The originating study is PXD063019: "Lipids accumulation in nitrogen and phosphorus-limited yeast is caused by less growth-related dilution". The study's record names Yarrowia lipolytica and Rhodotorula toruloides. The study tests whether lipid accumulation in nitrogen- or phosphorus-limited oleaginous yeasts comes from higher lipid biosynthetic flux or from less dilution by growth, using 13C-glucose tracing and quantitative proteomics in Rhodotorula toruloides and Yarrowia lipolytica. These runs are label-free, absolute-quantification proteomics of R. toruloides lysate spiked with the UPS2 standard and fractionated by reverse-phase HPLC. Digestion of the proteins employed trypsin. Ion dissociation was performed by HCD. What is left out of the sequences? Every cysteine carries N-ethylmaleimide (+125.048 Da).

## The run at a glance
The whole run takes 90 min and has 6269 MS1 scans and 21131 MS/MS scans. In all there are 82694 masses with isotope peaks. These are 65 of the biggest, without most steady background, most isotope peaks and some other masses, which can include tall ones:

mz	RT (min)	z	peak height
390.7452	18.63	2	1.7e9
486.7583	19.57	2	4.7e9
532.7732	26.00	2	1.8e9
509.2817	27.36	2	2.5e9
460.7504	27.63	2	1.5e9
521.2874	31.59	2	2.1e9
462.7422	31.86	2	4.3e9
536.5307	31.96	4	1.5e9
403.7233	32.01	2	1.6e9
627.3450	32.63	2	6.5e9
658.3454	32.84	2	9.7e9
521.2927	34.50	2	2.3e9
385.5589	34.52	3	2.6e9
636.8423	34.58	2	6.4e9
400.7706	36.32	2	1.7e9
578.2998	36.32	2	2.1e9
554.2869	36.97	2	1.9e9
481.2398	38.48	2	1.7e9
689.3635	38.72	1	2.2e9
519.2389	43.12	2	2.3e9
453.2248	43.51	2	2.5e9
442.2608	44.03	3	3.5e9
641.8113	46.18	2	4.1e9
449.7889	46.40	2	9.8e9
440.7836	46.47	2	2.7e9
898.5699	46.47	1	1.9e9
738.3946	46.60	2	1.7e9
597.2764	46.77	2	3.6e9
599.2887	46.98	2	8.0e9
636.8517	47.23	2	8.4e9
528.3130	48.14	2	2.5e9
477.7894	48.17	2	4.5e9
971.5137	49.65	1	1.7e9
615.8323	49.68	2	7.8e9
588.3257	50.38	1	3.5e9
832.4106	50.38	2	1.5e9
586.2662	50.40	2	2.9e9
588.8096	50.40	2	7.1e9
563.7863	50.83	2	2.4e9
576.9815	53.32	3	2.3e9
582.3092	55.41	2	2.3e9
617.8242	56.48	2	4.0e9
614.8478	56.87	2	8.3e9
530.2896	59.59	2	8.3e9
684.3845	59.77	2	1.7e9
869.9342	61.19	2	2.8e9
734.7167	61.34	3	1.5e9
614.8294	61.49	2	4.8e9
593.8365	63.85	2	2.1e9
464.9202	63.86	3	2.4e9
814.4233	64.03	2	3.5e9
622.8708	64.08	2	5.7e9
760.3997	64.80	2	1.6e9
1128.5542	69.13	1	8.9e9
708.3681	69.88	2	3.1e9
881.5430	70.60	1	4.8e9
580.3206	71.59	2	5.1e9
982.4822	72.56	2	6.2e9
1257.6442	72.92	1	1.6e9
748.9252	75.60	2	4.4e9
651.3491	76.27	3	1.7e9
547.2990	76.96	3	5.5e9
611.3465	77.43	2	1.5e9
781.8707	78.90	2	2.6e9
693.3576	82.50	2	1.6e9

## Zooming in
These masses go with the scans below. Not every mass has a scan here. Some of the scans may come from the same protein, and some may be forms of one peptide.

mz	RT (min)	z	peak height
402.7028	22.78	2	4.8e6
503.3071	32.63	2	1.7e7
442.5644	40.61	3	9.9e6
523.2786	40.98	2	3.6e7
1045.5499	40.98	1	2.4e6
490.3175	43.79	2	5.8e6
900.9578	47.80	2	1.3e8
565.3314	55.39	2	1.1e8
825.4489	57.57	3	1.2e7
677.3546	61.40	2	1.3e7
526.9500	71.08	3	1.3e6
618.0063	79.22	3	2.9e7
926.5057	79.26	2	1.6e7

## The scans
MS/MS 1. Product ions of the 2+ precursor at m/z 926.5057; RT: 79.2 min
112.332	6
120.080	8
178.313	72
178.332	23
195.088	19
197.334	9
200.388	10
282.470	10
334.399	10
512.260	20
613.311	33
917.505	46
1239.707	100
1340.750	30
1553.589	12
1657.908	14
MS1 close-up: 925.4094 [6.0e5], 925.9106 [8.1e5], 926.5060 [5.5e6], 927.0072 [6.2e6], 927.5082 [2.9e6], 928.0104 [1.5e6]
Fragment matches: 1239.707 y12 | 1340.750 y13 +T | 1657.908 y16 +GFL | 195.088 b2 +HG | 512.260 b5 +GFL | 613.311 b6 +T | 917.505 precursor-H2O²⁺ | 120.080 F immonium
Sequence: HGGFLTPATALGNVLVER
Estimated probability: 60%
Alternatives: something else [40%]
Source protein: Saccharopine dehydrogenase NADP binding domain-containing protein (FGENESH: predicted gene_9.234, A0A0K3CK17), if the peptide is right

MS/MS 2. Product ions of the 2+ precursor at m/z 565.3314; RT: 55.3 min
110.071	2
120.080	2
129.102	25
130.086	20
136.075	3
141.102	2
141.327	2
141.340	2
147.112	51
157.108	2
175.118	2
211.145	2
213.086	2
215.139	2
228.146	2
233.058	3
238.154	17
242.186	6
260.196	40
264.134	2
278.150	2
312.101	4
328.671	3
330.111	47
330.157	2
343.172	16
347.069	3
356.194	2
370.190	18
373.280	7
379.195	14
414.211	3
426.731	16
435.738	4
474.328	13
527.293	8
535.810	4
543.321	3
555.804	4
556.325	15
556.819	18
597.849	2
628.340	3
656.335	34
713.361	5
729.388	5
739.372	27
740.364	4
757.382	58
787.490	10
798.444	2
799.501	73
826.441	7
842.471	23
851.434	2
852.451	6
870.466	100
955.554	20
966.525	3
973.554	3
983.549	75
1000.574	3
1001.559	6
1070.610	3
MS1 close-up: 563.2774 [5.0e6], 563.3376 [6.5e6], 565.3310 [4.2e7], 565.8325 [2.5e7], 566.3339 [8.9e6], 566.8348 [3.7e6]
Fragment matches: 147.112 y1 +K | 260.196 y2 +L | 373.280 y3 +L | 474.328 y4 +T | 787.490 y7 +ALE | 973.554 y9 +AD | 228.146 b2 +RA | 343.172 b3 +D | 414.211 b4 +A | 527.293 b5 +L | 656.335 b6 +E | 328.671 b6²⁺ | 757.382 b7 +T | 379.195 b7²⁺ | 870.466 b8 +L | 435.738 b8²⁺ | 983.549 b9 +L | 129.102 y1-H2O | 130.086 y1-NH3 | 242.186 y2-H2O | 739.372 b7-H2O | 370.190 b7-H2O²⁺ | 852.451 b8-H2O | 426.731 b8-H2O²⁺ | 966.525 b9-NH3 | 628.340 a6 | 729.388 a7 | 842.471 a8 | 955.554 a9 | 556.325 precursor-H2O²⁺ | 556.819 precursor-NH3²⁺ | 215.139 int TL
Sequence: RADALETLLK
Estimated probability: 99%
Alternatives: none in contention
Source protein: a variant or close relative of PCI domain-containing protein (FGENESH: predicted gene_11.246, A0A0K3CJN9)

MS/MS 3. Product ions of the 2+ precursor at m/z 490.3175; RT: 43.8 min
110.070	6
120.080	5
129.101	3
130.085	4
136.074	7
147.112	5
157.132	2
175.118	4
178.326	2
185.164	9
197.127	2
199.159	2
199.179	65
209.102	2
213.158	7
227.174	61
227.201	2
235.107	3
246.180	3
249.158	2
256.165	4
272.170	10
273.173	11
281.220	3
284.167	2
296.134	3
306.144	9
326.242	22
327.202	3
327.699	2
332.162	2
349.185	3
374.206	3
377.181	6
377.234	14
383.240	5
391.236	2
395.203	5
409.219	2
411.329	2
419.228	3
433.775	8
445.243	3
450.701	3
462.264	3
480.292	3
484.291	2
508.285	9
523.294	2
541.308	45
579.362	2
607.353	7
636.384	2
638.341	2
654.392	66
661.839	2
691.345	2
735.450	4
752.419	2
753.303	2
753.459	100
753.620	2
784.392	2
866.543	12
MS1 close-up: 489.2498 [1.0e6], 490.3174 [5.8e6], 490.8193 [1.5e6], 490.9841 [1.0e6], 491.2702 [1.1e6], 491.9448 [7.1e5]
Fragment matches: 147.112 y1 +K | 246.180 y2 +V | 383.240 y3 +H | 484.291 y4 +T | 541.308 y5 +G | 654.392 y6 +L | 327.699 y6²⁺ | 753.459 y7 +V | 377.234 y7²⁺ | 866.543 y8 +L | 433.775 y8²⁺ | 227.174 b2 +LL | 326.242 b3 +V | 129.101 y1-H2O | 130.085 y1-NH3 | 523.294 y5-H2O | 636.384 y6-H2O | 735.450 y7-H2O | 199.179 a2 | 185.164 int LV-CO | 213.158 int LV | 296.134 int GTH | 395.203 int GTHV | 409.219 int LGTH | 110.070 H immonium
Sequence: LLVLGTHVK
Estimated probability: 99%
Alternatives: none in contention
Source protein: Acyl-coenzyme A thioesterase (FGENESH: predicted gene_5.150, A0A0K3CAG6)

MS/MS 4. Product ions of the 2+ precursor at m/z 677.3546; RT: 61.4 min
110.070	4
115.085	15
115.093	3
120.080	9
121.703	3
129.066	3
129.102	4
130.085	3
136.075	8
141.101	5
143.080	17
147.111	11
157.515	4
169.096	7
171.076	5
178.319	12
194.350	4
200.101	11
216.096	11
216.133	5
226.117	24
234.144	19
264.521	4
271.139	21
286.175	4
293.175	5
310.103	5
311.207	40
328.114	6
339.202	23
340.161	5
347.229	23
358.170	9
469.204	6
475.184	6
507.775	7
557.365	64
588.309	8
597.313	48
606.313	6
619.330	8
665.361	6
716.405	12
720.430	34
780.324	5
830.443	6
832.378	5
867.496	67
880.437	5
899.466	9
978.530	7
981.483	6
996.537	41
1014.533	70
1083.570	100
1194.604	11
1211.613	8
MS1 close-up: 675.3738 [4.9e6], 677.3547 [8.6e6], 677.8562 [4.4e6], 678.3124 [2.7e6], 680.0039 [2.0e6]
Fragment matches: 147.111 y1 +K | 234.144 y2 +S | 347.229 y3 +L | 557.365 y5 +PI | 720.430 y6 +Y | 867.496 y7 +F | 996.537 y8 +E | 1083.570 y9 +S | 1211.613 y10 +Q | 606.313 y10²⁺ | 143.080 b2 +AA | 271.139 b3 +Q | 358.170 b4 +S | 129.102 y1-H2O | 130.085 y1-NH3 | 216.133 y2-H2O | 978.530 y8-H2O | 1194.604 y10-NH3 | 597.313 y10-H2O²⁺ | 340.161 b4-H2O | 469.204 b5-H2O | 780.324 b7-NH3 | 115.085 a2 | 200.101 int AQ | 216.096 int QS | 120.080 F immonium | 136.075 Y immonium
Sequence: AAQSEFYPILSK
Estimated probability: 99%
Alternatives: none in contention
Source protein: PCI domain-containing protein (FGENESH: predicted gene_11.246, A0A0K3CJN9)

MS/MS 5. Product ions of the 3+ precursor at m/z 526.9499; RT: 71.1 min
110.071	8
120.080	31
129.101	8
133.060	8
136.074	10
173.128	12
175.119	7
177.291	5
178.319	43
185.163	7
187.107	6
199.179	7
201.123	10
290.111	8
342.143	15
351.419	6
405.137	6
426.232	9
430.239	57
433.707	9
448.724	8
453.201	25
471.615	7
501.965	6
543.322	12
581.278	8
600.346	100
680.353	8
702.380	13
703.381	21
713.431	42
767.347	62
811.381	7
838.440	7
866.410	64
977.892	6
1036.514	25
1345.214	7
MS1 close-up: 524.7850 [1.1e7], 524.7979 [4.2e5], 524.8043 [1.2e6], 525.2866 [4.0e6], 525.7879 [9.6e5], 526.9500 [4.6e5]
Fragment matches: 175.119 y1 +R | 430.239 y4 +PSA | 543.322 y5 +L | 600.346 y6 +G | 713.431 y7 +L | 581.278 b5 | 767.347 b7 +GE | 866.410 b8 +V | 433.707 b8²⁺ | 1036.514 b10 +LG | 173.128 int VT-CO | 201.123 int VT | 110.071 H immonium
Sequence: HGVTWGEVLGLPSAR
Estimated probability: 99%
Alternatives: none in contention
Source protein: UDP-galactose transporter homolog 1 (AAT19DRAFT_15942, A0A2T0A593)

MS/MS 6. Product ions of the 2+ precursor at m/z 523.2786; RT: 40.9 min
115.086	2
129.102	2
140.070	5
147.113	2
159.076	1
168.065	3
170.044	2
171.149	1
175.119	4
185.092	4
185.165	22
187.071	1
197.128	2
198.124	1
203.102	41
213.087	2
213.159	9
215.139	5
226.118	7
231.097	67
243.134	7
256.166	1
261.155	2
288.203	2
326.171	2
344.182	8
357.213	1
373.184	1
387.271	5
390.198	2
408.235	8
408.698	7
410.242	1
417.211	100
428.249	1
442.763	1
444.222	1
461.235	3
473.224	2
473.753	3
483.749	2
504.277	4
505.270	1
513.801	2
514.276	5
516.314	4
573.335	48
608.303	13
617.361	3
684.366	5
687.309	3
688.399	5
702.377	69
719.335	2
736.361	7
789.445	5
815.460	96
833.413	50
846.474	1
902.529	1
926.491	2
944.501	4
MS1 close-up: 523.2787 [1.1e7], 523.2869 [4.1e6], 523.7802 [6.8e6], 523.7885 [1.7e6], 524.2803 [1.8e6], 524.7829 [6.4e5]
Fragment matches: 175.119 y1 +R | 288.203 y2 +L | 387.271 y3 +V | 516.314 y4 +E | 573.335 y5 +G | 702.377 y6 +E | 815.460 y7 +I | 408.235 y7²⁺ | 944.501 y8 +E | 231.097 b2 +TE | 344.182 b3 +I | 473.224 b4 +E | 684.366 y6-H2O | 926.491 y8-H2O | 213.087 b2-H2O | 326.171 b3-H2O | 203.102 a2 | 514.276 precursor-H2O²⁺ | 159.076 int EG-CO | 185.165 int VL-CO | 187.071 int EG | 213.159 int VL | 215.139 int EI-CO | 243.134 int EI
Sequence: TEIEGEVLR
Estimated probability: 99%
Alternatives: none in contention
Source protein: BY PROTMAP: gi|472583799|gb|EMS21423.1| epidermal growth factor receptor substrate 15 [Rhodosporidium toruloides NP11] gi|647402217|emb|CDR48498.1| RHTO0S18e01376g1_1 [Rhodosporidium toruloides] (FGENESH: predicted gene_4.77, A0A0K3CD12)

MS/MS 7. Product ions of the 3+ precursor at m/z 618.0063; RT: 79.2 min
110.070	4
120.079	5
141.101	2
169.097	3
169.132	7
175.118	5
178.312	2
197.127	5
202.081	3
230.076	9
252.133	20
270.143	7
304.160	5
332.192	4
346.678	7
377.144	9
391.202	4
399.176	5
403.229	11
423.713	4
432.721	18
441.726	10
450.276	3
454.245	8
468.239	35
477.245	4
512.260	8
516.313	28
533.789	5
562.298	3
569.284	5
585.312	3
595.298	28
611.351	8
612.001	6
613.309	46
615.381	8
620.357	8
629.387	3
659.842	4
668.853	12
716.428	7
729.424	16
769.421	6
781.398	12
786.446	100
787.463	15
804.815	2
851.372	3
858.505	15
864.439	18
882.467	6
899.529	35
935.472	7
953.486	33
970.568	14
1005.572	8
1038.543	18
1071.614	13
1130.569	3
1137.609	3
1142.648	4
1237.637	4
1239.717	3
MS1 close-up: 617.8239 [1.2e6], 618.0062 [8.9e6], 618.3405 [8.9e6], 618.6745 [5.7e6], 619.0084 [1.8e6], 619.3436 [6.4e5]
Fragment matches: 175.118 y1 +R | 304.160 y2 +E | 403.229 y3 +V | 516.313 y4 +L | 615.381 y5 +V | 729.424 y6 +N | 786.446 y7 +G | 899.529 y8 +L | 970.568 y9 +A | 1071.614 y10 +T | 1142.648 y11 +A | 620.357 y12²⁺ +P | 399.176 b4 | 512.260 b5 +L | 613.309 b6 +T | 781.398 b8 +PA | 391.202 b8²⁺ | 441.726 b9²⁺ +T | 953.486 b10 +A | 477.245 b10²⁺ | 533.789 b11²⁺ +L | 562.298 b12²⁺ +G | 1237.637 b13 +N | 668.853 b14²⁺ +V | 769.421 y7-NH3 | 611.351 y12-H2O²⁺ | 595.298 b6-H2O | 346.678 b7-H2O²⁺ | 864.439 b9-H2O | 432.721 b9-H2O²⁺ | 935.472 b10-H2O | 468.239 b10-H2O²⁺ | 659.842 b14-H2O²⁺ | 585.312 a6 | 612.001 precursor-H2O³⁺ | 141.101 int PA-CO | 169.097 int PA | 252.133 int TPA-H2O | 270.143 int TPA | 110.070 H immonium | 120.079 F immonium
Sequence: HGGFLTPATALGNVLVER
Estimated probability: 99%
Alternatives: none in contention
Source protein: Saccharopine dehydrogenase NADP binding domain-containing protein (FGENESH: predicted gene_9.234, A0A0K3CK17)
Likely interfering peptide: NDFAASLAIANK [z=2] - 230.076 b2 | 332.192 y3 | 377.144 b3 | 716.428 y7 | 787.463 y8 | 858.505 y9 | 1005.572 y10

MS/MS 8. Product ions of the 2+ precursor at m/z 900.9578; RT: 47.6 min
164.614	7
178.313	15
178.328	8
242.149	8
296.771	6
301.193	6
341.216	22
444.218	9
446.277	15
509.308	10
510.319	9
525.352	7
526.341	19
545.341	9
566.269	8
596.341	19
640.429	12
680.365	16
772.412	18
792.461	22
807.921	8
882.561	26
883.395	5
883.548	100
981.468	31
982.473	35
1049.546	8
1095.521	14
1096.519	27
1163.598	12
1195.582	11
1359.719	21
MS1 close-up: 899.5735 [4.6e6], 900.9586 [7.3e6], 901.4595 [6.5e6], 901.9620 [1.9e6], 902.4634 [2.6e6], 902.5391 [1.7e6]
Fragment matches: 341.216 y3 +PPK | 596.341 y6 +PAS | 792.461 y8 +PV | 1049.546 y11 +AAD | 1163.598 y12 +N | 1359.719 y14 +PV | 680.365 y14²⁺ | 772.412 y16²⁺ +PS | 807.921 y17²⁺ +A
Sequence: ADAPSPVNAADPVPASPPK
Estimated probability: 90%
Alternatives: none in contention
Source protein: PCI domain-containing protein (FGENESH: predicted gene_11.246, A0A0K3CJN9)

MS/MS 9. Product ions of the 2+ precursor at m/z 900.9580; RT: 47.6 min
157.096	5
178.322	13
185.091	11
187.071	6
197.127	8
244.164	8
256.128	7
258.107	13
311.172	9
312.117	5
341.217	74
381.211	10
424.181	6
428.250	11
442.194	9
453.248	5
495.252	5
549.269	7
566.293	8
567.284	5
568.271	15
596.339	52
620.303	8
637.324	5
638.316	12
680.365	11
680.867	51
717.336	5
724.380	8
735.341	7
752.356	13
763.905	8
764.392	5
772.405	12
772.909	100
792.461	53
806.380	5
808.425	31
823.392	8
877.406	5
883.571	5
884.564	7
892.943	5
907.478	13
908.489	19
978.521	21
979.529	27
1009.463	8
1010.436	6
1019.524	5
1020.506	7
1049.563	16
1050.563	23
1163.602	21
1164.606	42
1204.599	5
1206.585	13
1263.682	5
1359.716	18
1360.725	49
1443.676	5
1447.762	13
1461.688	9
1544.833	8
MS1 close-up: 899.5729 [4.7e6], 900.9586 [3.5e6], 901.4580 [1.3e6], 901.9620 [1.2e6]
Same precursor as scan 8 and at about the same time. The peaks in common include that scan's y3, y6, y8, y11, y12, y14, y14²⁺ and y16²⁺.
Fragment matches: 244.164 y2 +PK | 341.217 y3 +P | 428.250 y4 +S | 596.339 y6 +PA | 792.461 y8 +PV | 907.478 y9 +D | 978.521 y10 +A | 1049.563 y11 +A | 1163.602 y12 +N | 1359.716 y14 +PV | 680.365 y14²⁺ | 772.405 y16²⁺ +PS | 187.071 b2 +AD | 258.107 b3 +A | 442.194 b5 +PS | 638.316 b7 +PV | 752.356 b8 +N | 823.392 b9 +A | 1009.463 b11 +AD | 424.181 b5-H2O | 620.303 b7-H2O | 877.406 b10-NH3 | 1443.676 b16-NH3 | 157.096 int PS-CO | 185.091 int PS | 197.127 int PV | 256.128 int APS | 311.172 int PVN | 381.211 int PSPV | 453.248 int PVNAA | 495.252 int PSPVN | 566.293 int PSPVNA | 568.271 int PVNAAD
Sequence: ADAPSPVNAADPVPASPPK
Estimated probability: 99%
Alternatives: none in contention
Source protein: PCI domain-containing protein (FGENESH: predicted gene_11.246, A0A0K3CJN9)

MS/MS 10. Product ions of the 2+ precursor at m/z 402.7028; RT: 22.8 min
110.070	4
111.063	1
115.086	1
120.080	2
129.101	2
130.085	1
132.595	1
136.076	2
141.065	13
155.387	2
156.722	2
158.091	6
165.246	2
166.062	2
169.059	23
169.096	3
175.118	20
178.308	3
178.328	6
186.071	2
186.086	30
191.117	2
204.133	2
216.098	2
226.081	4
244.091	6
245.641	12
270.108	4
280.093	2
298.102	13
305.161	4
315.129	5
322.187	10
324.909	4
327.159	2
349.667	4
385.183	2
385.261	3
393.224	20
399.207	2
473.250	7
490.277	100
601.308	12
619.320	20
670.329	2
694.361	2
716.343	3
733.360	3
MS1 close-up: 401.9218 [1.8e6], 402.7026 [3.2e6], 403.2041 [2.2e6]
Fragment matches: 175.118 y1 +R | 322.187 y2 +F | 393.224 y3 +A | 490.277 y4 +P | 245.641 y4²⁺ | 619.320 y5 +E | 733.360 y6 +N | 186.086 b2 +AN | 315.129 b3 +E | 305.161 y2-NH3 | 473.250 y4-NH3 | 601.308 y5-H2O | 716.343 y6-NH3 | 169.059 b2-NH3 | 298.102 b3-NH3 | 158.091 a2 | 169.096 int PA | 216.098 int NE-CO | 226.081 int NE-H2O | 244.091 int NE | 120.080 F immonium
Sequence: ANEPAFR
Estimated probability: 99%
Alternatives: none in contention
Source protein: PCI domain-containing protein (FGENESH: predicted gene_11.246, A0A0K3CJN9)

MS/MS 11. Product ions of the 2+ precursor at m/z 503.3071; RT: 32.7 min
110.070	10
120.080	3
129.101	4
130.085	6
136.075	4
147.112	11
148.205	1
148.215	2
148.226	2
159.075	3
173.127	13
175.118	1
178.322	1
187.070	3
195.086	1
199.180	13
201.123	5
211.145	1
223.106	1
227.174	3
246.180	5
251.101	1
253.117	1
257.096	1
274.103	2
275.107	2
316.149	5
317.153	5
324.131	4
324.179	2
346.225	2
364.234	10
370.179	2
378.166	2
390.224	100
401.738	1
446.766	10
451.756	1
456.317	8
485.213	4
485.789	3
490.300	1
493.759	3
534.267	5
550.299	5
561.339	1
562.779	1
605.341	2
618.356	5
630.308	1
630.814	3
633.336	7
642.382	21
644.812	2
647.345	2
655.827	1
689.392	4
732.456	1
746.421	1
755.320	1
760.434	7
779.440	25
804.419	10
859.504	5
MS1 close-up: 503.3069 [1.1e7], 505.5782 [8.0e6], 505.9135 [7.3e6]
Fragment matches: 147.112 y1 +K | 246.180 y2 +V | 456.317 y4 +PL | 642.382 y6 +GE | 779.440 y7 +H | 390.224 y7²⁺ | 446.766 y8²⁺ +I | 227.174 b2 +LI | 364.234 b3 +H | 550.299 b5 +GE | 647.345 b6 +P | 324.179 b6²⁺ | 760.434 b7 +L | 859.504 b8 +V | 129.101 y1-H2O | 130.085 y1-NH3 | 346.225 b3-H2O | 199.180 a2 | 159.075 int GE-CO | 187.070 int GE | 195.086 int HG | 211.145 int PL | 324.131 int HGE | 110.070 H immonium
Sequence: LIHGEPLVK
Estimated probability: 99%
Alternatives: none in contention
Source protein: Saccharopine dehydrogenase NADP binding domain-containing protein (FGENESH: predicted gene_9.234, A0A0K3CK17)

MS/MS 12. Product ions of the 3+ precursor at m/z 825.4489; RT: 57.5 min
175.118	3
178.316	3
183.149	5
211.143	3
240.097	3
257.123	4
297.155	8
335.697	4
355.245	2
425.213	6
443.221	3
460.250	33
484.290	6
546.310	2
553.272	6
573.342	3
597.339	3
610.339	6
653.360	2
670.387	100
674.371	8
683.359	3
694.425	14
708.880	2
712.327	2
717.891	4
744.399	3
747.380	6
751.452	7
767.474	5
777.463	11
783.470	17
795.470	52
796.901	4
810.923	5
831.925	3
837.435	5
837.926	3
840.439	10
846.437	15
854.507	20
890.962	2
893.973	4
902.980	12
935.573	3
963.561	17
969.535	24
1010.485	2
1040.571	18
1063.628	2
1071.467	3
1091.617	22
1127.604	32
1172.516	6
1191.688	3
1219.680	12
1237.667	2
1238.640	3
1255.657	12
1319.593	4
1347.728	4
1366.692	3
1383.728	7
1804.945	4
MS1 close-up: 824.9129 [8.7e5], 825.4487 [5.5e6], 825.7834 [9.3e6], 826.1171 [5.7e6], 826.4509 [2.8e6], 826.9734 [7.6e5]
Fragment matches: 175.118 y1 +R | 460.250 y4 +PST | 670.387 y6 +PL | 335.697 y6²⁺ | 783.470 y7 +L | 854.507 y8 +A | 969.535 y9 +D | 1040.571 y10 +A | 1127.604 y11 +S | 1255.657 y12 +Q | 1383.728 y13 +Q | 840.439 y16²⁺ +PAQ | 890.962 y17²⁺ +T | 355.245 b3 +VVR | 484.290 b4 +E | 694.425 b6 +PL | 795.470 b7 +T | 963.561 b9 +PA | 1091.617 b10 +Q | 546.310 b10²⁺ | 1219.680 b11 +Q | 610.339 b11²⁺ | 1347.728 b12 +Q | 674.371 b12²⁺ | 717.891 b13²⁺ +S | 810.923 b15²⁺ +AD | 846.437 b16²⁺ +A | 1804.945 b17 +L | 902.980 b17²⁺ | 443.221 y4-NH3 | 653.360 y6-NH3 | 1238.640 y12-NH3 | 1366.692 y13-NH3 | 683.359 y13-H2O²⁺ | 831.925 y16-NH3²⁺ | 777.463 b7-H2O | 708.880 b13-H2O²⁺ | 744.399 b14-H2O²⁺ | 837.435 b16-H2O²⁺ | 837.926 b16-NH3²⁺ | 893.973 b17-H2O²⁺ | 767.474 a7 | 1063.628 a10 | 1191.688 a11 | 1237.667 precursor²⁺ | 183.149 int PL-CO | 211.143 int PL | 257.123 int QQ | 297.155 int PAQ | 425.213 int PAQQ | 553.272 int PAQQQ
Sequence: VVREPLTPAQQQSADALPLPSTR
Estimated probability: 99%
Alternatives: none in contention
Source protein: BY PROTMAP: gi|472588206|gb|EMS25678.1| pentatricopeptide repeat protein [Rhodosporidium toruloides NP11] gi|647395992|emb|CDR37987.1| RHTO0S03e01618g1_1 [Rhodosporidium toruloides] (FGENESH: predicted gene_8.95, A0A0K3CF99)

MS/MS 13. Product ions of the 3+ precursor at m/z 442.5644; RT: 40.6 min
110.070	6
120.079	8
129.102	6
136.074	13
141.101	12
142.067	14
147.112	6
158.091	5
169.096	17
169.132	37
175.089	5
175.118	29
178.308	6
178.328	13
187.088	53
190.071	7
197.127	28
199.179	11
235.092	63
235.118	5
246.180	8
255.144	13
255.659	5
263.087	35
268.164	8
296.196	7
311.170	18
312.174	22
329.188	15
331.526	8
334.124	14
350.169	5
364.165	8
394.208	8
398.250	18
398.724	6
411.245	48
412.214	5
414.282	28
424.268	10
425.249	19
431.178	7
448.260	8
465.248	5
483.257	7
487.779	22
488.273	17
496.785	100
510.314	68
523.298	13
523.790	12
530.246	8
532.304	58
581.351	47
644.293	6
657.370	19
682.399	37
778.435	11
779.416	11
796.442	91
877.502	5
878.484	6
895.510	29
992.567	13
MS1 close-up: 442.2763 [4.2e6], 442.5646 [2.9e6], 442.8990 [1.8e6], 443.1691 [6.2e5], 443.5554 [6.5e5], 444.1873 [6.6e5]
Fragment matches: 175.118 y1 +R | 312.174 y2 +H | 411.245 y3 +V | 510.314 y4 +V | 255.659 y4²⁺ | 581.351 y5 +A | 682.399 y6 +T | 796.442 y7 +N | 398.724 y7²⁺ | 895.510 y8 +V | 448.260 y8²⁺ | 992.567 y9 +P | 496.785 y9²⁺ | 331.526 y9³⁺ | 532.304 y10²⁺ +A | 263.087 b2 +MM | 334.124 b3 +A | 431.178 b4 +P | 530.246 b5 +V | 644.293 b6 +N | 158.091 y1-NH3 | 778.435 y7-H2O | 779.416 y7-NH3 | 877.502 y8-H2O | 878.484 y8-NH3 | 487.779 y9-H2O²⁺ | 488.273 y9-NH3²⁺ | 523.298 y10-H2O²⁺ | 523.790 y10-NH3²⁺ | 235.092 a2 | 141.101 int AP-CO | 169.096 int AP | 169.132 int PV-CO | 197.127 int PV | 268.164 int APV | 311.170 int PVN | 483.257 int PVNTA | 110.070 H immonium
Sequence: MMAPVNTAVVHR
Estimated probability: 99%
Alternatives: none in contention
Source protein: Saccharopine dehydrogenase NADP binding domain-containing protein (FGENESH: predicted gene_9.234, A0A0K3CK17)

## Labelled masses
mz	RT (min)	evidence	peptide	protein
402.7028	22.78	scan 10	ANEPAFR	PCI domain-containing protein (A0A0K3CJN9)
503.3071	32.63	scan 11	LIHGEPLVK	Saccharopine dehydrogenase NADP binding domain-containing protein (A0A0K3CK17)
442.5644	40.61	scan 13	MMAPVNTAVVHR	Saccharopine dehydrogenase NADP binding domain-containing protein (A0A0K3CK17)
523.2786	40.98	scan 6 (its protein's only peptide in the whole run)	TEIEGEVLR	BY PROTMAP: gi|472583799|gb|EMS21423.1| epidermal growth factor receptor substrate 15 [Rhodosporidium toruloides NP11] gi|647402217|emb|CDR48498.1| RHTO0S18e01376g1_1 [Rhodosporidium toruloides] (A0A0K3CD12) (rests on one peptide)
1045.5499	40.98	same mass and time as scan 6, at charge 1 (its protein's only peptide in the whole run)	TEIEGEVLR	BY PROTMAP: gi|472583799|gb|EMS21423.1| epidermal growth factor receptor substrate 15 [Rhodosporidium toruloides NP11] gi|647402217|emb|CDR48498.1| RHTO0S18e01376g1_1 [Rhodosporidium toruloides] (A0A0K3CD12) (rests on one peptide)
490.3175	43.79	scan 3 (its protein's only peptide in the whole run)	LLVLGTHVK	Acyl-coenzyme A thioesterase (A0A0K3CAG6) (rests on one peptide)
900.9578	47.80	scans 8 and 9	ADAPSPVNAADPVPASPPK	PCI domain-containing protein (A0A0K3CJN9)
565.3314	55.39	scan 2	RADALETLLK	a variant or close relative of PCI domain-containing protein (A0A0K3CJN9)
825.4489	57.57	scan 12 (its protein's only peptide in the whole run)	VVREPLTPAQQQSADALPLPSTR	BY PROTMAP: gi|472588206|gb|EMS25678.1| pentatricopeptide repeat protein [Rhodosporidium toruloides NP11] gi|647395992|emb|CDR37987.1| RHTO0S03e01618g1_1 [Rhodosporidium toruloides] (A0A0K3CF99) (rests on one peptide)
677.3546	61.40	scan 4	AAQSEFYPILSK	PCI domain-containing protein (A0A0K3CJN9)
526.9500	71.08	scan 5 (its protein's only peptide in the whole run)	HGVTWGEVLGLPSAR	UDP-galactose transporter homolog 1 (A0A2T0A593) (rests on one peptide)
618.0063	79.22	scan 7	HGGFLTPATALGNVLVER	Saccharopine dehydrogenase NADP binding domain-containing protein (A0A0K3CK17)
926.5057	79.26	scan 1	HGGFLTPATALGNVLVER (uncertain)	Saccharopine dehydrogenase NADP binding domain-containing protein (A0A0K3CK17), if the peptide is right

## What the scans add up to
- Scans 2, 4, 8, 9 and 10: 4 peptides of PCI domain-containing protein (FGENESH: predicted gene_11.246, A0A0K3CJN9) or of its close relatives.
- Scans 7, 11 and 13: 3 peptides of Saccharopine dehydrogenase NADP binding domain-containing protein (FGENESH: predicted gene_9.234, A0A0K3CK17). These scans cover residues 90-98, 239-250 and 384-401 of its 422 residues. Scan 1 may belong here too.